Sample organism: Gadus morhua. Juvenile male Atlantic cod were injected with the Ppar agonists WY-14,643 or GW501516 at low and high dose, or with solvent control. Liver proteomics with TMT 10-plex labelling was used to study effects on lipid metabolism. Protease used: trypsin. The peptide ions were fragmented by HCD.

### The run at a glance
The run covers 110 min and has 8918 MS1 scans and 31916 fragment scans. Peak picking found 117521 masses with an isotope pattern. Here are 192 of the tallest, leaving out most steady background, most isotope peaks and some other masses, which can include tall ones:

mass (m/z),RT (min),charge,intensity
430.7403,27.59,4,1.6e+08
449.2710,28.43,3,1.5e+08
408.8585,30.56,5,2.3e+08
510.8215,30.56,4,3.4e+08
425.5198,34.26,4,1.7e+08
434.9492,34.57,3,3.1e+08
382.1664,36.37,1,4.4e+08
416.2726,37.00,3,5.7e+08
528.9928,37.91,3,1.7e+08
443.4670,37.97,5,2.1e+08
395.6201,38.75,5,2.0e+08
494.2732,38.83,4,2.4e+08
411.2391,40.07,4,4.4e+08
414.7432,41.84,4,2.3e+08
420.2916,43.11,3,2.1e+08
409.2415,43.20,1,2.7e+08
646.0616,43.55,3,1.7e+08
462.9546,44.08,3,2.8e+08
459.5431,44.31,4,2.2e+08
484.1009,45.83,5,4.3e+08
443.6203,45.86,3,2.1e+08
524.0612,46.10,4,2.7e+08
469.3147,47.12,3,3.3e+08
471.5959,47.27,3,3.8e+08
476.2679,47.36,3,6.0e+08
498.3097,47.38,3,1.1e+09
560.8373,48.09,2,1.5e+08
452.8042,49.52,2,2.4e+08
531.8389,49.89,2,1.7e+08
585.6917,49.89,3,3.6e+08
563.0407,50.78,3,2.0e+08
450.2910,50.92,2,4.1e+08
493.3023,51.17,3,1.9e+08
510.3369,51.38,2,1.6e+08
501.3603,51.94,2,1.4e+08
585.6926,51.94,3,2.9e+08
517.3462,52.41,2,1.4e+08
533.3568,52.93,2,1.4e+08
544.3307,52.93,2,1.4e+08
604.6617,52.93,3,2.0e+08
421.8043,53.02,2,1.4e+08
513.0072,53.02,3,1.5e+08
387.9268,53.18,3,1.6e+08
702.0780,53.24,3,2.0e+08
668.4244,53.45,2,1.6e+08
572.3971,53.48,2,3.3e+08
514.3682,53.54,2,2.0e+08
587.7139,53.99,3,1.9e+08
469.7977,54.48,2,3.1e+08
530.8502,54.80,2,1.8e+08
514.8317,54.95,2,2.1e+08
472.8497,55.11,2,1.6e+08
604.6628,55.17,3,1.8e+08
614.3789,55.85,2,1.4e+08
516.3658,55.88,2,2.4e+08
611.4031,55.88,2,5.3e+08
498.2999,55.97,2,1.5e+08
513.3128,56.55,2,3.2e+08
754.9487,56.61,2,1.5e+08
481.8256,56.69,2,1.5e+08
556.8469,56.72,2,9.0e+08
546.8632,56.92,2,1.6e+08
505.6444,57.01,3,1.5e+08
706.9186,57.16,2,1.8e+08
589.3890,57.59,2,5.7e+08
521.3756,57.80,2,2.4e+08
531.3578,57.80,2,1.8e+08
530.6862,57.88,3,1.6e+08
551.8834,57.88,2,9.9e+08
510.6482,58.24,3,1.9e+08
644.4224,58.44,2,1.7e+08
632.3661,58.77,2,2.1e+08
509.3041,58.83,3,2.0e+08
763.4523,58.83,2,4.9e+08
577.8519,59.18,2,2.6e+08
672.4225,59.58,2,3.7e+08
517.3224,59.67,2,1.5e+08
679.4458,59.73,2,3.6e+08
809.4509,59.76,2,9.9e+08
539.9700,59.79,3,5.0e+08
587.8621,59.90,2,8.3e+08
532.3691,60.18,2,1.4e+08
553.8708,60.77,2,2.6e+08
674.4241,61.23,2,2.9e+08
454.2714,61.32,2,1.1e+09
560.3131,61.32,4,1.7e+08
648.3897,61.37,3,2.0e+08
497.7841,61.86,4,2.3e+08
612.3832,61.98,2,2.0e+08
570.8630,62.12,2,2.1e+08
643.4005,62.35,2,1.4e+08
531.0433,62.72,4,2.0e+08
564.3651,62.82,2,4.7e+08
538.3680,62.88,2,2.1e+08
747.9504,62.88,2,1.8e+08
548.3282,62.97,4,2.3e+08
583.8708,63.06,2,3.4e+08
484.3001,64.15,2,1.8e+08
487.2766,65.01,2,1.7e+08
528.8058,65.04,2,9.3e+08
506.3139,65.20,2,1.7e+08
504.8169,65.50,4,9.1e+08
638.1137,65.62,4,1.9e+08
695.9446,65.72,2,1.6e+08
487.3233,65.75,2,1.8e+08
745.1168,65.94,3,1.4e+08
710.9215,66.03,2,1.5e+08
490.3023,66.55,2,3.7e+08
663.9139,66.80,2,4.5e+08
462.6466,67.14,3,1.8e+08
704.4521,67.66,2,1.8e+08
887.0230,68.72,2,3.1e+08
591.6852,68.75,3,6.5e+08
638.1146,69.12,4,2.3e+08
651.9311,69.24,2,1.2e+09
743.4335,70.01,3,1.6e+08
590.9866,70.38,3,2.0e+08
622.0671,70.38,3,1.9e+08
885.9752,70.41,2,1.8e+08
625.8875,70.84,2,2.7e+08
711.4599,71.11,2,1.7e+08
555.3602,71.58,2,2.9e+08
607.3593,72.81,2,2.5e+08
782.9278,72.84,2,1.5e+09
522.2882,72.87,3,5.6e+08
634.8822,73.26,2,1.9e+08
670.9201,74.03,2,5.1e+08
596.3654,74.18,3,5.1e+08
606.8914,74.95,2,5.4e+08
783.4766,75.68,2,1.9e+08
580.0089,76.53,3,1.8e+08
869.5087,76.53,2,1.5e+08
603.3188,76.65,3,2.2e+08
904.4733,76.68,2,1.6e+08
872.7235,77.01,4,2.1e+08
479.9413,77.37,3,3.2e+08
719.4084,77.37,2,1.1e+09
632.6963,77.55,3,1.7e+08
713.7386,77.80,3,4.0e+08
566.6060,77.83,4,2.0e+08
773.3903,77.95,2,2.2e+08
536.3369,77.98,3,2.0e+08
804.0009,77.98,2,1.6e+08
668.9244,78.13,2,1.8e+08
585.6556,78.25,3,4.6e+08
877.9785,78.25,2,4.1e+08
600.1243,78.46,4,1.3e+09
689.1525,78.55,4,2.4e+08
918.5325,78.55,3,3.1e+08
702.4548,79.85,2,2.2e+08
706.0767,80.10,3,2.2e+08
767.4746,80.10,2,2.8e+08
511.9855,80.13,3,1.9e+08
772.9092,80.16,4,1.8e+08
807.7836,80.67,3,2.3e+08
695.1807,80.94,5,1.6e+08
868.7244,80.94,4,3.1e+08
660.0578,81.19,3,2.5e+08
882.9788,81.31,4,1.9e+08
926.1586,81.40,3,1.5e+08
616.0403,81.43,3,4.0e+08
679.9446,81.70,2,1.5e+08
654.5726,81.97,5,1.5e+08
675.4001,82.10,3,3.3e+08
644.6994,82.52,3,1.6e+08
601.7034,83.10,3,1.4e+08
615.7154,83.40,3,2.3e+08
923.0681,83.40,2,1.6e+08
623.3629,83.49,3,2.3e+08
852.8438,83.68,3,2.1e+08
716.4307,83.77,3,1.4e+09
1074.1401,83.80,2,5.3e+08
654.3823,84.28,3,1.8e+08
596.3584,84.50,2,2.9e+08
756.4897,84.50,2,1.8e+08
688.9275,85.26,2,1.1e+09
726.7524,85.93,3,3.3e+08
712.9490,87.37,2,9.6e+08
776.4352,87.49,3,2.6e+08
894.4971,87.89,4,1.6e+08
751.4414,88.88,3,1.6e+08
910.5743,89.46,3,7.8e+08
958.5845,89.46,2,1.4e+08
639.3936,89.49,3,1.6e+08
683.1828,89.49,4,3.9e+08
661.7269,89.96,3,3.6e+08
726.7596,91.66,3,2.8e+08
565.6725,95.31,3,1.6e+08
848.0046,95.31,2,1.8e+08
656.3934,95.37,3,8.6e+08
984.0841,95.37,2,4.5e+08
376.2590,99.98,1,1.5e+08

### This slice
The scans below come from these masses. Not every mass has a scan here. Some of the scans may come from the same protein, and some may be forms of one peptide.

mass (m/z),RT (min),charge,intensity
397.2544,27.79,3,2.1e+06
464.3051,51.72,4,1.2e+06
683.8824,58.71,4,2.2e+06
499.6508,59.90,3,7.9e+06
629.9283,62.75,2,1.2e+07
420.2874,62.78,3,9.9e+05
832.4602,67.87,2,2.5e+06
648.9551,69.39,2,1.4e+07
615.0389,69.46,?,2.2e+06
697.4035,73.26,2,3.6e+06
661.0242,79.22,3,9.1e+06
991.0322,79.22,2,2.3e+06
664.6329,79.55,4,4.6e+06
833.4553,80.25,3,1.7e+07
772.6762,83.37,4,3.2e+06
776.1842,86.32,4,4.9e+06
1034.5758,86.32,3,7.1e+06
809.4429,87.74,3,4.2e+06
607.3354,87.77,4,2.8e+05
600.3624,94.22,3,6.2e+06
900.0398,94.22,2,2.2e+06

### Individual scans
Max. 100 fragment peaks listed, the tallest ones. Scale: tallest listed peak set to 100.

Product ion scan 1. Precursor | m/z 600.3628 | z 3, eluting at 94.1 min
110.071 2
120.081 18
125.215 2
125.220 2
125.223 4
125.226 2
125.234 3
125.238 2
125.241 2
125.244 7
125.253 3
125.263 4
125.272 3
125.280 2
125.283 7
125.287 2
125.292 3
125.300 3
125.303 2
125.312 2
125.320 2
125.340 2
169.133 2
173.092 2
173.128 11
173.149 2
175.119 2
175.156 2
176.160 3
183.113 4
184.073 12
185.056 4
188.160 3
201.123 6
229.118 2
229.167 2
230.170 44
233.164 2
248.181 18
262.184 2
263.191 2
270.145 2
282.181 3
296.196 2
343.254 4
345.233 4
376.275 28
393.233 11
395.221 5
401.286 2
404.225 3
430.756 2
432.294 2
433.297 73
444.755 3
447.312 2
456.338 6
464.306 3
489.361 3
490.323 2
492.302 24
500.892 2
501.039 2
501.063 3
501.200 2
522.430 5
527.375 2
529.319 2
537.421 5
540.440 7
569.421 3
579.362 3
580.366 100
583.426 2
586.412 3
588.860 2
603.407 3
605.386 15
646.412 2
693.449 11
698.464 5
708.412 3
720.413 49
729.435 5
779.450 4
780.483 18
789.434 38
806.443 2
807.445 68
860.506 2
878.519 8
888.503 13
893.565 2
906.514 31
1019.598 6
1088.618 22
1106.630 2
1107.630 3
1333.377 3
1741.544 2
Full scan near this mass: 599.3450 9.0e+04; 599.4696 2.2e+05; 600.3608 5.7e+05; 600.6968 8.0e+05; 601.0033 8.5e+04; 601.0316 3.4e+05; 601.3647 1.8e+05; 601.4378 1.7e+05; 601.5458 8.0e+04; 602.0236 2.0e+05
Match: (tmt)-YVIDSVLSIFGK(tmt) - 0.99
Source protein: Fibronectin type-III domain-containing protein (A0A8C5BEC7)
Matched peaks: [(580.366, "y3"), (433.297, "y2"), (807.445, "b5"), (720.413, "b4"), (230.170, "whole tag"), (789.434, "b5-H2O"), (906.514, "b6"), (376.275, "y1"), (492.302, "b2"), (1088.618, "b8-H2O"), (780.483, "y5"), (120.081, "imm(F)"), (605.386, "b3"), (888.503, "b6-H2O"), (393.233, "b1"), (173.128, "int. LS-CO"), (693.449, "y4"), (878.519, "a6"), (1019.598, "b7"), (201.123, "int. LS"), (183.113, "int. LS-H2O"), (779.450, "a5"), (464.306, "a2"), (1107.630, "b8 13C"), (1106.630, "b8"), (893.565, "y6"), (229.118, "int. ID")]

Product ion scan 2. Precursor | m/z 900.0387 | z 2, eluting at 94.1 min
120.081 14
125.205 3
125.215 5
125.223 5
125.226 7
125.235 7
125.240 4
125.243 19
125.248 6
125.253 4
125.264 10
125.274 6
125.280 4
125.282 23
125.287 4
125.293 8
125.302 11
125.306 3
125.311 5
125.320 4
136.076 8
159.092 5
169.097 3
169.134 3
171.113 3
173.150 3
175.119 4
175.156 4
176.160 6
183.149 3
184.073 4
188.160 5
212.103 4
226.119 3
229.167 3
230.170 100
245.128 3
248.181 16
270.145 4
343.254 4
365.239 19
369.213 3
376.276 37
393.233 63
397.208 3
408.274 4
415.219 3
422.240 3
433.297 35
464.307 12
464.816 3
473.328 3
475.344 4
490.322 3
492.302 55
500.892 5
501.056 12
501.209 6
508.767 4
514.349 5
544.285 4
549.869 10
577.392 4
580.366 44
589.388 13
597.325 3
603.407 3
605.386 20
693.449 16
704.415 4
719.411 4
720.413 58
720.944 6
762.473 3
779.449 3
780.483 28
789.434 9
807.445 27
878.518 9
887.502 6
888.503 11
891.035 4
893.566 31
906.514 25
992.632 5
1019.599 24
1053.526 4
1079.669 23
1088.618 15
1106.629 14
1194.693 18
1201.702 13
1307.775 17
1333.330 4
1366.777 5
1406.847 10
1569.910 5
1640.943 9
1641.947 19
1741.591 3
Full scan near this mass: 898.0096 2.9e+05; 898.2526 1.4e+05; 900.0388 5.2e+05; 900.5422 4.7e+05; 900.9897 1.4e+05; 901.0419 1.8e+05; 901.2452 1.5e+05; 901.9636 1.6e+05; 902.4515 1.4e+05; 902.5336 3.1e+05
Same neutral mass as scan 1, at another charge and at about the same time. Shared peaks include scan 1's b7, b8, y1, y2, y3, y4, y5 and y6.
Match: (tmt)-YVIDSVLSIFGK(tmt) - 0.99
Source protein: Fibronectin type-III domain-containing protein (A0A8C5BEC7)
Matched peaks: [(230.170, "whole tag"), (393.233, "b1"), (720.413, "b4"), (492.302, "b2"), (580.366, "y3"), (376.276, "y1"), (433.297, "y2"), (893.566, "y6"), (780.483, "y5"), (807.445, "b5"), (906.514, "b6"), (1019.599, "b7"), (1079.669, "y8"), (605.386, "b3"), (365.239, "a1"), (1194.693, "y9"), (1307.775, "y10"), (693.449, "y4"), (1088.618, "b8-H2O"), (1106.629, "b8"), (120.081, "imm(F)"), (1201.702, "b9-H2O"), (464.307, "a2"), (888.503, "b6-H2O"), (1406.847, "y11"), (789.434, "b5-H2O"), (878.518, "a6"), (136.076, "imm(Y)"), (992.632, "y7"), (1366.777, "b10"), (891.035, "prec-H2O²⁺"), (577.392, "a3"), (415.219, "int. VIDS"), (779.449, "a5"), (762.473, "y5-H2O")]

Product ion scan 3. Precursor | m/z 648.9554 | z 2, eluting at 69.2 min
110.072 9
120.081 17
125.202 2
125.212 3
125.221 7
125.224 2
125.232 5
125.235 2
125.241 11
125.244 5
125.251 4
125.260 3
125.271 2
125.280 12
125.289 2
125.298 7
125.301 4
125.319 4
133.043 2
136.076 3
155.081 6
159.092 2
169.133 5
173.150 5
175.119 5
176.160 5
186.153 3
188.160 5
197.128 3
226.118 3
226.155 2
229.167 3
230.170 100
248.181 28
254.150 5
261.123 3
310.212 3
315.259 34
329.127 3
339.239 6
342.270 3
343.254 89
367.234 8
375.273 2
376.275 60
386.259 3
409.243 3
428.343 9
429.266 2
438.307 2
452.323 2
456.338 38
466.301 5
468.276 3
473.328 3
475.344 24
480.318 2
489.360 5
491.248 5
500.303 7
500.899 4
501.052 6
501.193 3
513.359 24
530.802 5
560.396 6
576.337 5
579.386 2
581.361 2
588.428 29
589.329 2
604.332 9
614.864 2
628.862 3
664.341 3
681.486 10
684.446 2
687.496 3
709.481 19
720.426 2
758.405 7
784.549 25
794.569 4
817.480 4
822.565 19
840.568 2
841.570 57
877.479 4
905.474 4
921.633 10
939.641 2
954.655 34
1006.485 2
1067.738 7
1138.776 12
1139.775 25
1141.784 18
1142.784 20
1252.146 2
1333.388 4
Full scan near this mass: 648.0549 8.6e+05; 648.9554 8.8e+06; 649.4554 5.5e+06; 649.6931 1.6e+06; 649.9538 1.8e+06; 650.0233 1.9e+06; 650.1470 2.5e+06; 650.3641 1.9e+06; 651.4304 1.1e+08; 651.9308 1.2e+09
Match: (tmt)-LIGPVLVK(tmt) - 0.99
Source protein: Prefoldin subunit 6 (pfdn6, A0A8C5FT45)
Matched peaks: [(230.170, "whole tag"), (343.254, "b1"), (376.275, "y1"), (841.570, "y6"), (456.338, "b2"), (315.259, "a1"), (954.655, "y7"), (588.428, "y3"), (784.549, "y5"), (513.359, "b3"), (475.344, "y2"), (822.565, "b6"), (709.481, "b5"), (921.633, "b7"), (681.486, "a5"), (428.343, "a2"), (367.234, "int. IGPV"), (155.081, "int. GP"), (254.150, "int. GPV"), (169.133, "int. PV-CO"), (794.569, "a6"), (197.128, "int. PV"), (310.212, "int. PVL"), (687.496, "y4")]

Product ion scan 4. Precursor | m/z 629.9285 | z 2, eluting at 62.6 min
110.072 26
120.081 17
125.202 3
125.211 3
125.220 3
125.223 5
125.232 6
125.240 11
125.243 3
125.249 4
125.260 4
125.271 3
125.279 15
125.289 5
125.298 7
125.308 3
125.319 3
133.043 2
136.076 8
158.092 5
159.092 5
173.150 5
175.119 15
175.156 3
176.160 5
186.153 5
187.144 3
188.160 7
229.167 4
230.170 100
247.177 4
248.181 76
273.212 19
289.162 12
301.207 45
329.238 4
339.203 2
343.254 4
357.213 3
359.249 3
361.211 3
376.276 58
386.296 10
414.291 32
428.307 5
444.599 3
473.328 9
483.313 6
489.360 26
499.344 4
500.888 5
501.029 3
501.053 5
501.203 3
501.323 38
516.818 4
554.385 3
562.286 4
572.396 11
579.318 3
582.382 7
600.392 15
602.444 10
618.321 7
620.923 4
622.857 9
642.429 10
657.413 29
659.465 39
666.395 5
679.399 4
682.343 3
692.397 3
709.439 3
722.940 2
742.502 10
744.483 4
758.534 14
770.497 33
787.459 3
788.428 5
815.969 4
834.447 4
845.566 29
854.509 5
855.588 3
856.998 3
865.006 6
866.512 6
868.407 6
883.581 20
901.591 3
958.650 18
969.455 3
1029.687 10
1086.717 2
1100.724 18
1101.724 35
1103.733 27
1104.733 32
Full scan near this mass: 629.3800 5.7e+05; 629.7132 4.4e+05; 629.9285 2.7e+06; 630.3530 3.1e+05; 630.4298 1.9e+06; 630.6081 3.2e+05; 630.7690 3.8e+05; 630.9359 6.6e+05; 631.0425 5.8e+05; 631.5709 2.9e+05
Match: (tmt)-ALSVGLIK(tmt) - 0.99
Source protein: 26S proteasome non-ATPase regulatory subunit 13 (psmd13, A0A8C4Z8B4)
Matched peaks: [(230.170, "whole tag"), (376.276, "y1"), (301.207, "b1"), (659.465, "y4"), (501.323, "b3"), (770.497, "b6"), (414.291, "b2"), (657.413, "b5"), (845.566, "y6"), (489.360, "y2"), (883.581, "b7"), (273.212, "a1"), (958.650, "y7"), (600.392, "b4"), (758.534, "y5"), (572.396, "a4"), (386.296, "a2"), (602.444, "y3"), (742.502, "a6"), (473.328, "a3"), (582.382, "b4-H2O"), (483.313, "b3-H2O"), (620.923, "prec-H2O²⁺"), (357.213, "int. LSVG"), (359.249, "y1-NH3"), (855.588, "a7")]

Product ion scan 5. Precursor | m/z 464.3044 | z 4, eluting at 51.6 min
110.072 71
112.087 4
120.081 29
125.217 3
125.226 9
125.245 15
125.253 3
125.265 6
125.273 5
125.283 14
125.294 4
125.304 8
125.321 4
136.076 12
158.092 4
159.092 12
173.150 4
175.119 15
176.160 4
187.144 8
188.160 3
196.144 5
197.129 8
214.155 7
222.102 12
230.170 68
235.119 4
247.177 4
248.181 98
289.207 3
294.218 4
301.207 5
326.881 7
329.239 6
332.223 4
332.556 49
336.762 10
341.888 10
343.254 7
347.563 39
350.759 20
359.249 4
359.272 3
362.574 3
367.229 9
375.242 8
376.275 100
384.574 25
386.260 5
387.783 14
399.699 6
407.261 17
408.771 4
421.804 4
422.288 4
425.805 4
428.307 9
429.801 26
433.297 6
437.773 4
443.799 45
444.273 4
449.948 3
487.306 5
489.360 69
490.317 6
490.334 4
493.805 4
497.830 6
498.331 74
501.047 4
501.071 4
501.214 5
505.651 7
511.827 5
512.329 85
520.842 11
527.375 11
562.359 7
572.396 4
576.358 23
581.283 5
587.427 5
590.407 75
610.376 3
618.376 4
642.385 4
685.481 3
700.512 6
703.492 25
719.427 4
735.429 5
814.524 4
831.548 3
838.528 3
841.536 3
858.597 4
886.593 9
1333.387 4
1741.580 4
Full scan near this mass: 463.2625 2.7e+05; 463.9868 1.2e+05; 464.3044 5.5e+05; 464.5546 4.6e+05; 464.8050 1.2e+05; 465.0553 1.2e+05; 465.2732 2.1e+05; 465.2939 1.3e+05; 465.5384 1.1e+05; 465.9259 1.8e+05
Match: (tmt)-K(tmt)LWHQLTLK(tmt) - 0.99
Source protein: 26S proteasome non-ATPase regulatory subunit 13 (psmd13, A0A8C4Z8B4)
Matched peaks: [(376.275, "y1"), (512.329, "b4²⁺"), (590.407, "y3"), (110.072, "imm(H)"), (489.360, "y2"), (230.170, "whole tag"), (443.799, "b3²⁺"), (703.492, "y4"), (384.574, "b5³⁺"), (576.358, "b5²⁺"), (350.759, "b2²⁺"), (159.092, "imm(W)"), (341.888, "b4³⁺"), (886.593, "b3"), (700.512, "b2"), (587.427, "b1"), (814.524, "y5-NH3"), (294.218, "b1²⁺"), (858.597, "a3"), (572.396, "y3-H2O"), (359.249, "y1-NH3"), (685.481, "y4-H2O"), (831.548, "y5")]

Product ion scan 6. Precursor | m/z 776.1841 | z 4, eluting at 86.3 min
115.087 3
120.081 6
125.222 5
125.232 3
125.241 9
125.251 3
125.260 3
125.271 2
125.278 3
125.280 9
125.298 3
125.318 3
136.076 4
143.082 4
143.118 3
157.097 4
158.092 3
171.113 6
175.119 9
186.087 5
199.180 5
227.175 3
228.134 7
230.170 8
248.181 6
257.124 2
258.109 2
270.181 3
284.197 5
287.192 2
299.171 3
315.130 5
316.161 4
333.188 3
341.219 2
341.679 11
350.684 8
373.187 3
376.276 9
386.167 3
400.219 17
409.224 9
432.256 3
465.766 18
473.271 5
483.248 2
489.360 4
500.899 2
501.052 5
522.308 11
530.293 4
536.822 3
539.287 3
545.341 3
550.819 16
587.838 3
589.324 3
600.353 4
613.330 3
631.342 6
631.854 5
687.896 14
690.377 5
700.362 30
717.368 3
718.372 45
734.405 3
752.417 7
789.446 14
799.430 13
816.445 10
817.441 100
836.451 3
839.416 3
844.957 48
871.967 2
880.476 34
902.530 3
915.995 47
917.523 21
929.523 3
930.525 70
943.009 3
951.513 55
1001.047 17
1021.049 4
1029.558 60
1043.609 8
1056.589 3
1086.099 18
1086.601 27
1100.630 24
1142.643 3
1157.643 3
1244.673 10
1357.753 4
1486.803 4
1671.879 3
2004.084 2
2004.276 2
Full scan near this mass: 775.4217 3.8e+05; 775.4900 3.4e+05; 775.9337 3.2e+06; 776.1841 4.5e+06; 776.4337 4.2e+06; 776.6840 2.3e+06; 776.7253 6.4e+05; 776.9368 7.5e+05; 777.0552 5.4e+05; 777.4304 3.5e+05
Match: (tmt)-GWGTSVIIGVAAAGQEISTRPFQLVTGR via the M+1 peak - 0.99
Source protein: Alcohol dehydrogenase class-3 chain L (P81601)
Matched peaks: [(817.441, "b6"), (930.525, "b7"), (1029.558, "y20²⁺"), (951.513, "y18²⁺"), (844.957, "y15²⁺"), (915.995, "y17²⁺"), (718.372, "b5"), (880.476, "y16²⁺"), (700.362, "b5-H2O"), (1086.601, "y21²⁺ 13C"), (1100.630, "b9"), (917.523, "y8"), (1086.099, "y21²⁺"), (1001.047, "y19²⁺"), (789.446, "a6"), (687.896, "y12²⁺"), (799.430, "b6-H2O"), (816.445, "y14²⁺"), (1244.673, "y11-NH3"), (175.119, "y1"), (1043.609, "b8"), (230.170, "whole tag"), (752.417, "y13²⁺"), (228.134, "int. GVA"), (120.081, "imm(F)"), (631.342, "b4"), (171.113, "int. IG"), (186.087, "int. GQ"), (315.130, "int. GQE"), (473.271, "b2"), (284.197, "int. IIG"), (690.377, "a5"), (199.180, "int. II-CO"), (530.293, "b3"), (316.161, "y3-NH3"), (1357.753, "y12-NH3"), (143.082, "int. AA"), (157.097, "int. GV"), (1486.803, "y13-NH3"), (1021.049, "y20-NH3²⁺"), (333.188, "y3"), (1671.879, "y15-NH3"), (115.087, "int. AA-CO"), (545.341, "y5"), (943.009, "y18-NH3²⁺"), (836.451, "y15-NH3²⁺"), (227.175, "int. II"), (158.092, "y1-NH3"), (143.118, "int. IG-CO"), (299.171, "int. GVAA"), (902.530, "a7"), (432.256, "y4"), (386.167, "int. AGQE"), (270.181, "int. IGV"), (1157.643, "y10-NH3"), (587.838, "y10²⁺"), (1142.643, "y22²⁺"), (613.330, "b4-H2O"), (1056.589, "y9-NH3"), (373.187, "int. PFQ"), (287.192, "b1"), (257.124, "int. AGQ"), (871.967, "y16-NH3²⁺"), (258.109, "int. QE"), (341.219, "int. QLV")]

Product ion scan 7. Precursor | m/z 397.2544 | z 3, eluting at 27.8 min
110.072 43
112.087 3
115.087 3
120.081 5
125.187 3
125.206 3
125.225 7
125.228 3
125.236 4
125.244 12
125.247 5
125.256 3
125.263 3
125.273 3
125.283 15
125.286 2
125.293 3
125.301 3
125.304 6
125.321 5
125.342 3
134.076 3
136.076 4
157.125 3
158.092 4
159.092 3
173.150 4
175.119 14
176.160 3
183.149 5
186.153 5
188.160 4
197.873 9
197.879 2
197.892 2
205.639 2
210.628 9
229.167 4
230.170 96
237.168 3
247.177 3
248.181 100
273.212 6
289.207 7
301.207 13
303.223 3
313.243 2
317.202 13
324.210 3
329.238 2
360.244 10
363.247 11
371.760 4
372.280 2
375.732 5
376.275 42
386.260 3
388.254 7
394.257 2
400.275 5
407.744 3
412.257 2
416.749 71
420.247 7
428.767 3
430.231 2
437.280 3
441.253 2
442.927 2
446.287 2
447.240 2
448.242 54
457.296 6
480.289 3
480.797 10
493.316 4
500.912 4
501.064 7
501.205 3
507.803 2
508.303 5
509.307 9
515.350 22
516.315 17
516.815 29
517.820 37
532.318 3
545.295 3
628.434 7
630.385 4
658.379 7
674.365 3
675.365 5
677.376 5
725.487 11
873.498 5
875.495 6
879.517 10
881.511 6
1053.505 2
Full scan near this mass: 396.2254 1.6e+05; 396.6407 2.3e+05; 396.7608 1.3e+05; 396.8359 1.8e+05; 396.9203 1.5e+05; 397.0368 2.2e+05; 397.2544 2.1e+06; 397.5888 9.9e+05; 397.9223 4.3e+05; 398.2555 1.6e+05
Match: (tmt)-SMPLVGK(tmt) - 0.35
Source protein: Fibronectin (fn1a, A0A8C5CWA7), if the peptide is right
Matched peaks: [(230.170, "whole tag"), (448.242, "b2"), (376.275, "y1"), (317.202, "b1"), (658.379, "b4"), (420.247, "a2"), (289.207, "a1"), (630.385, "a4"), (545.295, "b3"), (430.231, "b2-H2O")]

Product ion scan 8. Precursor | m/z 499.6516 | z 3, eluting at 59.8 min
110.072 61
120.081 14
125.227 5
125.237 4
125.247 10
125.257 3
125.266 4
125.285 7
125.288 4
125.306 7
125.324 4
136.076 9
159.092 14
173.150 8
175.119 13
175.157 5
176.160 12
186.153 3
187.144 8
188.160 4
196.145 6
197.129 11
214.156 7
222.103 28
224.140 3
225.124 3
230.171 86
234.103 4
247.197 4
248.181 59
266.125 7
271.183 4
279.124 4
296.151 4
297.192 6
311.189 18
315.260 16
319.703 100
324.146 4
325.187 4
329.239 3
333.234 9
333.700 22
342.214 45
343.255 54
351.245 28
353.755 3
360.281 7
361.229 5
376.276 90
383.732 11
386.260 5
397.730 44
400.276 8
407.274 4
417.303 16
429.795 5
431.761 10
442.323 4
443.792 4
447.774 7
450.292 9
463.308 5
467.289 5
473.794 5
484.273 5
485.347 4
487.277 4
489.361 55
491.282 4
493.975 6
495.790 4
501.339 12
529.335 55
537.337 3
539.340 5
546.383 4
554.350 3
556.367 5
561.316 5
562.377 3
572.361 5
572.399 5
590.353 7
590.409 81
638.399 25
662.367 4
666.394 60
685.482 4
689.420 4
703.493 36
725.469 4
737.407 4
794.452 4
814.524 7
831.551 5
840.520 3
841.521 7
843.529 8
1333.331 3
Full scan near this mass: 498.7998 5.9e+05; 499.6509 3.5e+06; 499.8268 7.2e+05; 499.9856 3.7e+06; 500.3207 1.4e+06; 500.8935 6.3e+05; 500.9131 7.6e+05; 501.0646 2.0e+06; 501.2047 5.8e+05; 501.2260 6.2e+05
Against scan 5, the neutral mass is about 357.26 Da lighter. Recurring here: that scan's y1, y2, y3, y4 and y5. Shifted by that mass, divided by the ion's charge: scan 5's b2 to 343.255 (b1 here), b3 to 529.335 (b2 here), b4²⁺ to 333.700 (b3²⁺ here), b5²⁺ to 397.730 (b4²⁺ here).
Match: (tmt)-LWHQLTLK(tmt) - 0.99
Source protein: 26S proteasome non-ATPase regulatory subunit 13 (psmd13, A0A8C4Z8B4)
Matched peaks: [(376.276, "y1"), (230.171, "whole tag"), (590.409, "y3"), (110.072, "imm(H)"), (666.394, "b3"), (489.361, "y2"), (529.335, "b2"), (343.255, "b1"), (397.730, "b4²⁺"), (703.493, "y4"), (638.399, "a3"), (333.700, "b3²⁺"), (315.260, "a1"), (159.092, "imm(W)"), (501.339, "a2"), (814.524, "y5-NH3"), (266.125, "int. HQ"), (493.975, "prec-NH3³⁺"), (572.399, "y3-H2O"), (831.551, "y5"), (794.452, "b4"), (685.482, "y4-H2O"), (495.790, "b6-H2O²⁺"), (296.151, "int. WH-CO"), (324.146, "int. WH"), (407.274, "y5-H2O²⁺")]

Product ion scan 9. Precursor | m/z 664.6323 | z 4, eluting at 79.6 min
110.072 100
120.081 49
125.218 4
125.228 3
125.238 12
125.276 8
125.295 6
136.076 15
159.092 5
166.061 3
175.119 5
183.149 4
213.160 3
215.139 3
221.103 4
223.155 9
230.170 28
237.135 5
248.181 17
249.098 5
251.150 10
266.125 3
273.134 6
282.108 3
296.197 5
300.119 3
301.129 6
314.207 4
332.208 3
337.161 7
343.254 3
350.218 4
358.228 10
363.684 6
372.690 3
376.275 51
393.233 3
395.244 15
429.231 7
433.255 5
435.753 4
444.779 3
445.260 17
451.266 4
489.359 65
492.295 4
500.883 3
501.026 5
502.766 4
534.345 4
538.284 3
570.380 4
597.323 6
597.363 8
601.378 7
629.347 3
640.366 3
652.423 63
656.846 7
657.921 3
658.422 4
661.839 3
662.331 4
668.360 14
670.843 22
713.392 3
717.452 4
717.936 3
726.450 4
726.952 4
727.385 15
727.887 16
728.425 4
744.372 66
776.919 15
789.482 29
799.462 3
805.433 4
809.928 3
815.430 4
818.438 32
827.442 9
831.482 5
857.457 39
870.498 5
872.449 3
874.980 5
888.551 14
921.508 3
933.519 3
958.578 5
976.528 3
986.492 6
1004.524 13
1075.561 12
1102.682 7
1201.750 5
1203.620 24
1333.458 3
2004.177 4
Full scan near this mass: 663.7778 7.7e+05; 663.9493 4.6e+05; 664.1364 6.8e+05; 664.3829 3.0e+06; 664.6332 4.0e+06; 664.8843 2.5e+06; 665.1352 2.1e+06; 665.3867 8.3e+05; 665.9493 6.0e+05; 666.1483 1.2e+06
Match: (tmt)-QSPSDLFAQHIVTIVHYIK(tmt) via the M+1 peak - 0.99
Source protein: Thyroid hormone receptor associated protein 3b (THRAP3, A0A8C5C4Z7)
Matched peaks: [(110.072, "imm(H)"), (744.372, "b5"), (489.359, "y2"), (652.423, "y3"), (376.275, "y1"), (120.081, "imm(F)"), (857.457, "b6"), (818.438, "b13-H2O²⁺"), (789.482, "y4"), (230.170, "whole tag"), (1203.620, "b9"), (670.843, "b10²⁺"), (445.260, "b2"), (727.887, "b11²⁺ 13C"), (136.076, "imm(Y)"), (395.244, "y4²⁺"), (727.385, "b11²⁺"), (776.919, "b12²⁺"), (888.551, "y5"), (1004.524, "b7"), (1075.561, "b8"), (358.228, "b1"), (251.150, "int. HI"), (827.442, "b13²⁺"), (223.155, "int. HI-CO"), (337.161, "int. AQH"), (1102.682, "y7"), (601.378, "y8²⁺"), (273.134, "int. HY-CO"), (301.129, "int. HY"), (1201.750, "y8"), (296.197, "int. IVT-H2O"), (874.980, "b14-H2O²⁺"), (237.135, "int. VH"), (314.207, "int. IVT"), (350.218, "int. HIV"), (726.952, "y10²⁺ 13C"), (658.422, "y9²⁺ 13C"), (726.450, "y10²⁺"), (451.266, "int. HIVT"), (662.331, "b10-NH3²⁺"), (717.936, "y10-NH3²⁺"), (976.528, "a7"), (300.119, "int. PSD"), (657.921, "y9²⁺"), (282.108, "int. PSD-H2O"), (213.160, "int. IV"), (444.779, "y5²⁺"), (266.125, "int. QH"), (629.347, "b4"), (661.839, "b10-H2O²⁺"), (933.519, "b15²⁺"), (215.139, "int. TI")]

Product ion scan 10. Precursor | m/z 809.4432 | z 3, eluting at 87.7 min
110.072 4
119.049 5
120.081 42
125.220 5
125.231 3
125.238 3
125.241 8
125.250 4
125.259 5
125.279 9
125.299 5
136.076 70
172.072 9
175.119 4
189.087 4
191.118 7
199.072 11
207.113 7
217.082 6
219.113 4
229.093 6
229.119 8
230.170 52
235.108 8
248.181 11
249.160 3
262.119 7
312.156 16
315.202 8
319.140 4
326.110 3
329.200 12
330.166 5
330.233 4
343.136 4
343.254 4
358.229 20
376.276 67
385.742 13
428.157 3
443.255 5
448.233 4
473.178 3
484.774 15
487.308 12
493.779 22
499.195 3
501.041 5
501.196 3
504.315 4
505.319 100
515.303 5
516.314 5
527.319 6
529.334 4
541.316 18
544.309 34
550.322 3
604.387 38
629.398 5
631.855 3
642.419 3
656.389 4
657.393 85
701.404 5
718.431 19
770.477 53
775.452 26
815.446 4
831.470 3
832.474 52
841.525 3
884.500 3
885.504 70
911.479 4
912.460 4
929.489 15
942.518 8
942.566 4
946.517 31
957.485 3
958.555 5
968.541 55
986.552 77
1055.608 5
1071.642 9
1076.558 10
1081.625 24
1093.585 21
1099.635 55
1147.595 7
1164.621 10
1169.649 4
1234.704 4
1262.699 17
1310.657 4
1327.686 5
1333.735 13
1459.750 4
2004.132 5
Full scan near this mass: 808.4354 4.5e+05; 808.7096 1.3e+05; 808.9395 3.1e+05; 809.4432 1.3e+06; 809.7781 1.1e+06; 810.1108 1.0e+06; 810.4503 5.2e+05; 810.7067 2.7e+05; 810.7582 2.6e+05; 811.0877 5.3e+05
Match: (tmt)-QWLIDTLYAFNGGNVEK(tmt) - 0.99
Source protein: 26S proteasome non-ATPase regulatory subunit 13 (psmd13, A0A8C4Z8B4)
Matched peaks: [(505.319, "y2"), (657.393, "b3"), (986.552, "b6"), (136.076, "imm(Y)"), (885.504, "b5"), (376.276, "y1"), (1099.635, "b7"), (968.541, "b6-H2O"), (770.477, "b4"), (832.474, "y6"), (230.170, "whole tag"), (120.081, "imm(F)"), (604.387, "y3"), (544.309, "b2"), (946.517, "y7"), (775.452, "y5"), (1081.625, "b7-H2O"), (1093.585, "y8"), (358.229, "b1"), (718.431, "y4"), (1262.699, "b8"), (312.156, "int. IDT-H2O"), (929.489, "y7-NH3"), (1333.735, "b9"), (487.308, "y2-H2O"), (199.072, "int. DT-H2O"), (1076.558, "y8-NH3"), (1164.621, "y9"), (172.072, "int. NG"), (1071.642, "a7"), (235.108, "int. YA"), (229.119, "int. ID"), (1147.595, "y9-NH3"), (262.119, "int. FN"), (207.113, "int. YA-CO"), (191.118, "int. AF-CO"), (229.093, "int. NGG"), (217.082, "int. DT"), (516.314, "a2"), (1327.686, "y10"), (629.398, "a3"), (701.404, "y4-NH3"), (958.555, "a6"), (330.166, "int. IDT"), (219.113, "int. AF"), (1234.704, "a8"), (330.233, "a1"), (1310.657, "y10-NH3"), (815.446, "y6-NH3"), (319.140, "int. FNG"), (189.087, "int. DT-CO"), (343.136, "int. NGGN")]

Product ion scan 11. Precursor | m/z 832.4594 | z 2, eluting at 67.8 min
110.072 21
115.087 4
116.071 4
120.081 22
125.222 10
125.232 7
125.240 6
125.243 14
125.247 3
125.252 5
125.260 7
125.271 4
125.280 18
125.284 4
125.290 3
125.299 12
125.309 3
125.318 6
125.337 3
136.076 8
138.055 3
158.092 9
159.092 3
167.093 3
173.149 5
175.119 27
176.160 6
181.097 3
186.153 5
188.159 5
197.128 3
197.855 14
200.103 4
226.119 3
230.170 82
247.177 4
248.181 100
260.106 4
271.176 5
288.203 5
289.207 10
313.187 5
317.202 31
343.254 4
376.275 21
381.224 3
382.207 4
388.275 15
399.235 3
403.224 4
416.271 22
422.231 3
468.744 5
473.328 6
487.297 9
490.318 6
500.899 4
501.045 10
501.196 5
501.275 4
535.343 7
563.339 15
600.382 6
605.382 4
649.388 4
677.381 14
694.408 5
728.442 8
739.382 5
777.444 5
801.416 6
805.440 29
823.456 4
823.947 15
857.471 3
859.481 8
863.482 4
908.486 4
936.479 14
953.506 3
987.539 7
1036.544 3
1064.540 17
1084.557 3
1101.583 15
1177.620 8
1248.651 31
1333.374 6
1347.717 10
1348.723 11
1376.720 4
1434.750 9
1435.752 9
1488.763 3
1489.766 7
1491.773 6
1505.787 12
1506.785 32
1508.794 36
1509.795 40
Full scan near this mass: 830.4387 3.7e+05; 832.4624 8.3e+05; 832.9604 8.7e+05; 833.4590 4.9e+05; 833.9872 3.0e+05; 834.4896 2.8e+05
Match: (tmt)-SVFNQMQLAQLR - 0.99
Source protein: Thyroid hormone receptor associated protein 3b (THRAP3, A0A8C5C4Z7)
Matched peaks: [(230.170, "whole tag"), (317.202, "b1"), (1248.651, "b9"), (805.440, "b5"), (175.119, "y1"), (416.271, "b2"), (120.081, "imm(F)"), (1064.540, "b7"), (563.339, "b3"), (388.275, "a2"), (1101.583, "y9"), (823.947, "prec-NH3²⁺"), (677.381, "b4"), (936.479, "b6"), (1348.723, "a10"), (289.207, "a1"), (1347.717, "y11"), (158.092, "y1-NH3"), (487.297, "y4"), (728.442, "y6"), (1177.620, "b8"), (859.481, "y7"), (535.343, "a3"), (987.539, "y8"), (600.382, "y5"), (313.187, "int. QLA"), (777.444, "a5"), (288.203, "y2"), (271.176, "y2-NH3"), (908.486, "a6"), (823.456, "prec-H2O²⁺"), (1376.720, "b10"), (649.388, "a4"), (1084.557, "y9-NH3"), (1036.544, "a7"), (399.235, "y3-NH3")]

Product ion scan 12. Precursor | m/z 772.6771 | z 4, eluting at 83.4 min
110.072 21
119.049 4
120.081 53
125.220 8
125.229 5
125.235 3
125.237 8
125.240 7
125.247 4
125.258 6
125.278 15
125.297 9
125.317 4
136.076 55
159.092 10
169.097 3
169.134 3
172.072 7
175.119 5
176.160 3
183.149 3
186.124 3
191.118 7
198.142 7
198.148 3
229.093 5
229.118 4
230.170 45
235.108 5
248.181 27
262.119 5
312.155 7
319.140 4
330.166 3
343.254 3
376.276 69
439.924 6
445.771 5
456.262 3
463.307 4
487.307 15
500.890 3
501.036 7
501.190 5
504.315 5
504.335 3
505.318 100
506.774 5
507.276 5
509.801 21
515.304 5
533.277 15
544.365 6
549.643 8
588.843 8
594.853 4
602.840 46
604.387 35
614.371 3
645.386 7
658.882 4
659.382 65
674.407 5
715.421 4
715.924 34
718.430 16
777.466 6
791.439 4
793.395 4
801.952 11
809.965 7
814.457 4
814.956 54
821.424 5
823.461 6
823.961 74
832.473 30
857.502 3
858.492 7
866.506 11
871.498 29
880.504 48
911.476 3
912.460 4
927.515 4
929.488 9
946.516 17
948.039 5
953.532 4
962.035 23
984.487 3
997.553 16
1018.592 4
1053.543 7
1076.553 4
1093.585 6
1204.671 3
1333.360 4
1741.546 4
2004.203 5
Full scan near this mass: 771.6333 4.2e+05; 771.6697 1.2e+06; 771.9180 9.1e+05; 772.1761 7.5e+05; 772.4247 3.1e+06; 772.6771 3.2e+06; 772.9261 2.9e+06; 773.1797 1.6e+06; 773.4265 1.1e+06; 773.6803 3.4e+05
Match: (tmt)-STDK(tmt)QWLIDTLYAFNGGNVEK(tmt) via the M+1 peak - 0.99
Source protein: 26S proteasome non-ATPase regulatory subunit 13 (psmd13, A0A8C4Z8B4)
Matched peaks: [(505.318, "y2"), (823.961, "b10²⁺"), (376.276, "y1"), (659.382, "b7²⁺"), (136.076, "imm(Y)"), (814.956, "b10-H2O²⁺"), (120.081, "imm(F)"), (880.504, "b11²⁺"), (602.840, "b6²⁺"), (230.170, "whole tag"), (604.387, "y3"), (715.924, "b8²⁺"), (832.473, "y6"), (871.498, "b11-H2O²⁺"), (962.035, "b12²⁺"), (509.801, "b5²⁺"), (946.516, "y7"), (997.553, "b13²⁺"), (718.430, "y4"), (487.307, "y2-H2O"), (533.277, "b3"), (159.092, "imm(W)"), (929.488, "y7-NH3"), (172.072, "int. NG"), (312.155, "int. IDT-H2O"), (1093.585, "y8"), (229.093, "int. NGG"), (262.119, "int. FN"), (445.771, "b4²⁺"), (235.108, "int. YA"), (1076.553, "y8-NH3"), (814.457, "y6-H2O"), (229.118, "int. ID"), (1018.592, "b5"), (319.140, "int. FNG"), (1204.671, "b6"), (330.166, "int. IDT")]

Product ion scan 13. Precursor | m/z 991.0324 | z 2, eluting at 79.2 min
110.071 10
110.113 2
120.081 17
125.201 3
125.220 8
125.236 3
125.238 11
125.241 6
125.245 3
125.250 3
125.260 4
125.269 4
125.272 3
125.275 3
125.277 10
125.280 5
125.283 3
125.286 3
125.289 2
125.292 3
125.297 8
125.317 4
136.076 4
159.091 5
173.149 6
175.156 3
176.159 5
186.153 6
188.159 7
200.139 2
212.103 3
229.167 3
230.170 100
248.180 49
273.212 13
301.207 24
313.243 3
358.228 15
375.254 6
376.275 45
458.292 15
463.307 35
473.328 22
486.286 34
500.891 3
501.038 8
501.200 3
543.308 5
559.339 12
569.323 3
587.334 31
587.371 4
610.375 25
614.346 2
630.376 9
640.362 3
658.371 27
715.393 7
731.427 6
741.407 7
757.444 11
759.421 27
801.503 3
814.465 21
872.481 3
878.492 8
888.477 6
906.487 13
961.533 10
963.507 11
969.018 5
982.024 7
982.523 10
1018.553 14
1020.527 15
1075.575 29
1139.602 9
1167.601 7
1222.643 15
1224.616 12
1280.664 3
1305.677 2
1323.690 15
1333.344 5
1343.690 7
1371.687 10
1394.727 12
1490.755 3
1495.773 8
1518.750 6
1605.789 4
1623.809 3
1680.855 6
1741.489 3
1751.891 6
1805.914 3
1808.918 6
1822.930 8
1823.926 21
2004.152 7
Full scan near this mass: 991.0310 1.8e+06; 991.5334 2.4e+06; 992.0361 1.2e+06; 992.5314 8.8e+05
Match: (tmt)-AGQTATFGGFGFFSK(tmt) - 0.99
Source protein: Thyroid hormone receptor associated protein 3b (THRAP3, A0A8C5C4Z7)
Matched peaks: [(230.170, "whole tag"), (376.275, "y1"), (463.307, "y2"), (486.286, "b3"), (587.334, "b4"), (1075.575, "y8"), (759.421, "b6"), (658.371, "b5"), (610.375, "y3"), (301.207, "b1"), (814.465, "y5"), (120.081, "imm(F)"), (1020.527, "b9"), (1222.643, "y9"), (358.228, "b2"), (458.292, "a3"), (1323.690, "y10"), (1018.553, "y7"), (906.487, "b7"), (273.212, "a1"), (559.339, "a4"), (1224.616, "b11"), (1394.727, "y11"), (963.507, "b8"), (757.444, "y4"), (961.533, "y6"), (982.523, "prec-NH3²⁺"), (1371.687, "b12"), (630.376, "a5"), (1139.602, "a10"), (878.492, "a7"), (1495.773, "y12"), (741.407, "b6-H2O"), (1167.601, "b10"), (982.024, "prec-H2O²⁺"), (1343.690, "a12"), (888.477, "b7-H2O"), (1518.750, "b13"), (1680.855, "y14"), (731.427, "a6"), (1605.789, "b14"), (640.362, "b5-H2O"), (1490.755, "a13"), (569.323, "b4-H2O"), (1305.677, "y10-H2O")]

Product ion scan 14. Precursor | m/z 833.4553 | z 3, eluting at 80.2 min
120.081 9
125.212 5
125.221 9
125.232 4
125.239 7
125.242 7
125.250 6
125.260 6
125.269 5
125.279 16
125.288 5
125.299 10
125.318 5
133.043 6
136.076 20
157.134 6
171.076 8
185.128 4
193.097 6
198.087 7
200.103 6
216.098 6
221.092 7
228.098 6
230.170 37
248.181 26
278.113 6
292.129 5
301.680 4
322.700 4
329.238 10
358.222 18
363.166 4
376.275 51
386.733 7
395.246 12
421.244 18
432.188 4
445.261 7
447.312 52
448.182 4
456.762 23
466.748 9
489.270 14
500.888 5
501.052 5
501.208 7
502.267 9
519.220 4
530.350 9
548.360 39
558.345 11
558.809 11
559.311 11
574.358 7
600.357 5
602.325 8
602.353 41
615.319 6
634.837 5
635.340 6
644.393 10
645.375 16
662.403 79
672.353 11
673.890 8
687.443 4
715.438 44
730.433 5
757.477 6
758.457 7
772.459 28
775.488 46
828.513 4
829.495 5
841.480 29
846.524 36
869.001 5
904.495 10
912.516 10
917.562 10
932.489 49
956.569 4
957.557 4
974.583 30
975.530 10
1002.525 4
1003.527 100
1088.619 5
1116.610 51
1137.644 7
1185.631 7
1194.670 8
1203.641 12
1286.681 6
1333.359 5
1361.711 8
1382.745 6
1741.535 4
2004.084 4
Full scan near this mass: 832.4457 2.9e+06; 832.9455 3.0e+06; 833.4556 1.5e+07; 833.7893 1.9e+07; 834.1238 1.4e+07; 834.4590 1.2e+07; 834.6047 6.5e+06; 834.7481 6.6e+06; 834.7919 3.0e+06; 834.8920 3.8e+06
Match: (tmt)-VC(cam)LLGC(cam)AISTGYGAALNTAK(tmt) - 0.99
Source protein: Alcohol dehydrogenase class-3 chain L (P81601)
Matched peaks: [(1003.527, "b7"), (662.403, "y4"), (447.312, "y2"), (376.275, "y1"), (1116.610, "b8"), (932.489, "b6"), (775.488, "y5"), (715.438, "b4"), (602.353, "b3"), (548.360, "y3"), (230.170, "whole tag"), (846.524, "y6"), (974.583, "y8"), (772.459, "b5"), (136.076, "imm(Y)"), (645.375, "y4-NH3"), (489.270, "b2"), (1203.641, "b9"), (644.393, "y4-H2O"), (917.562, "y7"), (904.495, "a6"), (975.530, "a7"), (329.238, "b1"), (530.350, "y3-H2O"), (1361.711, "b11"), (1194.670, "y10"), (1137.644, "y9"), (221.092, "int. GY"), (574.358, "a3"), (1185.631, "b9-H2O"), (758.457, "y5-NH3"), (198.087, "int. NT-H2O"), (133.043, "imm(C(cam))"), (200.103, "int. GAA"), (1286.681, "b10-H2O"), (1382.745, "y12"), (216.098, "int. NT"), (193.097, "int. GY-CO"), (278.113, "int. GYG"), (757.477, "y5-H2O"), (157.134, "int. AI-CO"), (1088.619, "a8"), (292.129, "int. YGA"), (829.495, "y6-NH3"), (957.557, "y8-NH3"), (828.513, "y6-H2O"), (687.443, "a4"), (432.188, "int. C(cam)AIS"), (185.128, "int. AI"), (322.700, "y4-H2O²⁺"), (363.166, "int. YGAA"), (956.569, "y8-H2O")]

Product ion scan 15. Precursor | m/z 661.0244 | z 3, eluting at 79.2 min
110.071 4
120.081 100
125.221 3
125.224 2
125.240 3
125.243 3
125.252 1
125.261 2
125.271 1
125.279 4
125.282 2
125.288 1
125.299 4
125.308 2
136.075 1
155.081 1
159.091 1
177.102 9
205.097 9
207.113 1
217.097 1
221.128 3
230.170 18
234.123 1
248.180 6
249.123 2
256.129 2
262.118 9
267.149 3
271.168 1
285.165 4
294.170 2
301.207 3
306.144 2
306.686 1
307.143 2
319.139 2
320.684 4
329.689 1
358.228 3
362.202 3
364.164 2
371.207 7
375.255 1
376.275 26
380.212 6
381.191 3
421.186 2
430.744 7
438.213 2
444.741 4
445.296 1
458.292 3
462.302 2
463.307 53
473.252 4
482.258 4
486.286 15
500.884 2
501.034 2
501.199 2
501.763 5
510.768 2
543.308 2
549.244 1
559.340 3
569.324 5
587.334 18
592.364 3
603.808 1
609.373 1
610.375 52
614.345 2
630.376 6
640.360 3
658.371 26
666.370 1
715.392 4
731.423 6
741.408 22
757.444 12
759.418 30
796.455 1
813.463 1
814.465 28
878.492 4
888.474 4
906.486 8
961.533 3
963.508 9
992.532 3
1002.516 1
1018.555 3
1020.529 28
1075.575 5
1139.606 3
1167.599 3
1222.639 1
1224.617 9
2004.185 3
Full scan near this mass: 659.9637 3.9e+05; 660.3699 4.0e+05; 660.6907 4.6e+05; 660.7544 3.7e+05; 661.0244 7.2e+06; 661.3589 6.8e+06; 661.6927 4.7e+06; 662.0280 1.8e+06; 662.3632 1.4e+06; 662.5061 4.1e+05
Same neutral mass as scan 13, in a different charge state and at about the same time. The peaks in common include that scan's y2, y3, y4, y5, y6, y7, y8 and y9.
Match: (tmt)-AGQTATFGGFGFFSK(tmt) - 0.99
Source protein: Thyroid hormone receptor associated protein 3b (THRAP3, A0A8C5C4Z7)
Matched peaks: [(120.081, "imm(F)"), (463.307, "y2"), (610.375, "y3"), (759.418, "b6"), (814.465, "y5"), (1020.529, "b9"), (376.275, "y1"), (658.371, "b5"), (741.408, "b6-H2O"), (587.334, "b4"), (230.170, "whole tag"), (486.286, "b3"), (757.444, "y4"), (177.102, "int. FG-CO"), (205.097, "int. FG"), (963.508, "b8"), (1224.617, "b11"), (262.118, "int. FGG"), (906.486, "b7"), (731.423, "a6"), (630.376, "a5"), (569.324, "b4-H2O"), (1075.575, "y8"), (888.474, "b7-H2O"), (878.492, "a7"), (221.128, "int. TF-CO"), (640.360, "b5-H2O"), (458.292, "a3"), (358.228, "b2"), (592.364, "y3-H2O"), (1018.555, "y7"), (1139.606, "a10"), (301.207, "b1"), (1167.599, "b10"), (961.533, "y6"), (559.340, "a4"), (992.532, "a9"), (319.139, "int. GGFG"), (249.123, "int. TF"), (306.144, "int. TFG"), (445.296, "y2-H2O"), (796.455, "y5-H2O"), (1002.516, "b9-H2O"), (1222.639, "y9")]

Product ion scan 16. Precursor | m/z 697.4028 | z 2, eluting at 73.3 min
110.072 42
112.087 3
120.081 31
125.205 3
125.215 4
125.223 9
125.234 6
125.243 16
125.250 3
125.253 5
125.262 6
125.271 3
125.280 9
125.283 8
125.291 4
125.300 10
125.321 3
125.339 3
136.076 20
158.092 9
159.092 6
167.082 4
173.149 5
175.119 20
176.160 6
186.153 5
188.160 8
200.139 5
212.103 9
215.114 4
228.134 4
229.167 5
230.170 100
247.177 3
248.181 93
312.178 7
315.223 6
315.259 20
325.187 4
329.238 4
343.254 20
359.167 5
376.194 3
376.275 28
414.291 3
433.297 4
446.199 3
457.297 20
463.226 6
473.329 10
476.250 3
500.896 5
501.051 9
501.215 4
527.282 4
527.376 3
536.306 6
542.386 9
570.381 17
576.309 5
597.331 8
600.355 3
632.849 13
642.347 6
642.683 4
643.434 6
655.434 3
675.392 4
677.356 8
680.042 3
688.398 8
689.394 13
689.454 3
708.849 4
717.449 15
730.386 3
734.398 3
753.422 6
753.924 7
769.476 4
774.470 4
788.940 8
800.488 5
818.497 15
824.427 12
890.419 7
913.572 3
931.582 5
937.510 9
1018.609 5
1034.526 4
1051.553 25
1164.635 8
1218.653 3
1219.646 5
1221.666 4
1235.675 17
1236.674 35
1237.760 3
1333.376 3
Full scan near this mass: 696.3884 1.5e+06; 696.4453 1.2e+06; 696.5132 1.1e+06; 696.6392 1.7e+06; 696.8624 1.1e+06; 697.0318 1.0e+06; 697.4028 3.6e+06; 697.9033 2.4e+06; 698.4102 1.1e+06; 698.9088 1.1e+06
Match: (tmt)-INLFTLSGSGR - 0.99
Source protein: Fibronectin (fn1a, A0A8C5CWA7)
Matched peaks: [(230.170, "whole tag"), (120.081, "imm(F)"), (1051.553, "y10"), (315.259, "a1"), (175.119, "y1"), (457.297, "b2"), (343.254, "b1"), (570.381, "b3"), (818.497, "b5"), (717.449, "b4"), (824.427, "y8"), (937.510, "y9"), (158.092, "y1-NH3"), (542.386, "a3"), (677.356, "y7"), (688.398, "prec-H2O²⁺"), (463.226, "y5"), (576.309, "y6"), (1018.609, "b7"), (931.582, "b6"), (800.488, "b5-H2O"), (359.167, "y4-NH3"), (1034.526, "y10-NH3"), (215.114, "y2-NH3"), (913.572, "b6-H2O"), (446.199, "y5-NH3"), (476.250, "int. NLFT"), (689.454, "a4"), (376.194, "y4"), (112.087, "imm(R-NH3)")]

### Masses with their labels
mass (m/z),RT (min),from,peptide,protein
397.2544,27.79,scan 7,(tmt)-SMPLVGK(tmt) (only a guess),"fn1a, if the peptide is right"
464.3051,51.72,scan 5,(tmt)-K(tmt)LWHQLTLK(tmt),psmd13
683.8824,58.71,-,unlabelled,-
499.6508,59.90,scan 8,(tmt)-LWHQLTLK(tmt),psmd13
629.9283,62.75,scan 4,(tmt)-ALSVGLIK(tmt),psmd13
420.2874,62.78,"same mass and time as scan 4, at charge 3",(tmt)-ALSVGLIK(tmt),psmd13
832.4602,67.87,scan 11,(tmt)-SVFNQMQLAQLR,THRAP3
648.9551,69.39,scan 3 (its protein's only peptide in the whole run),(tmt)-LIGPVLVK(tmt),pfdn6 (rests on one peptide)
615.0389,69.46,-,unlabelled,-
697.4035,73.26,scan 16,(tmt)-INLFTLSGSGR,fn1a
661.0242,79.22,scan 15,(tmt)-AGQTATFGGFGFFSK(tmt),THRAP3
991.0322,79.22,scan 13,(tmt)-AGQTATFGGFGFFSK(tmt),THRAP3
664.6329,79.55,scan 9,(tmt)-QSPSDLFAQHIVTIVHYIK(tmt) via the M+1 peak,THRAP3
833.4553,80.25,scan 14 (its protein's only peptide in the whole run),(tmt)-VC(cam)LLGC(cam)AISTGYGAALNTAK(tmt),Alcohol dehydrogenase class-3 chain L (P81601) (rests on one peptide)
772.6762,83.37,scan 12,(tmt)-STDK(tmt)QWLIDTLYAFNGGNVEK(tmt) via the M+1 peak,psmd13
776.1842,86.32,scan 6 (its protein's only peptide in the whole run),(tmt)-GWGTSVIIGVAAAGQEISTRPFQLVTGR via the M+1 peak,Alcohol dehydrogenase class-3 chain L (P81601) (rests on one peptide)
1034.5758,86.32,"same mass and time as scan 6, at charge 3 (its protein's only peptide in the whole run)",(tmt)-GWGTSVIIGVAAAGQEISTRPFQLVTGR via the M+1 peak,Alcohol dehydrogenase class-3 chain L (P81601) (rests on one peptide)
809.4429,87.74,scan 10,(tmt)-QWLIDTLYAFNGGNVEK(tmt),psmd13
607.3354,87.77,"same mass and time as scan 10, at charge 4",(tmt)-QWLIDTLYAFNGGNVEK(tmt),psmd13
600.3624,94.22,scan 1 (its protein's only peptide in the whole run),(tmt)-YVIDSVLSIFGK(tmt),Fibronectin type-III domain-containing protein (A0A8C5BEC7) (rests on one peptide)
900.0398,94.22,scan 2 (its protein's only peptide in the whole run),(tmt)-YVIDSVLSIFGK(tmt),Fibronectin type-III domain-containing protein (A0A8C5BEC7) (rests on one peptide)

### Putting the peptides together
- Scans 4, 5, 8, 10 and 12: 5 peptides of 26S proteasome non-ATPase regulatory subunit 13 (psmd13, A0A8C4Z8B4). These scans cover residues 52-60, 247-267 and 334-341 of its 396 residues.
- Scans 6 and 14: 2 peptides of Alcohol dehydrogenase class-3 chain L (P81601). These scans cover residues 170-189 and 286-313 of its 375 residues.
- Scans 9, 11, 13 and 15: 3 peptides of Thyroid hormone receptor associated protein 3b (THRAP3, A0A8C5C4Z7). These scans cover residues 295-309 and 580-610 of its 942 residues.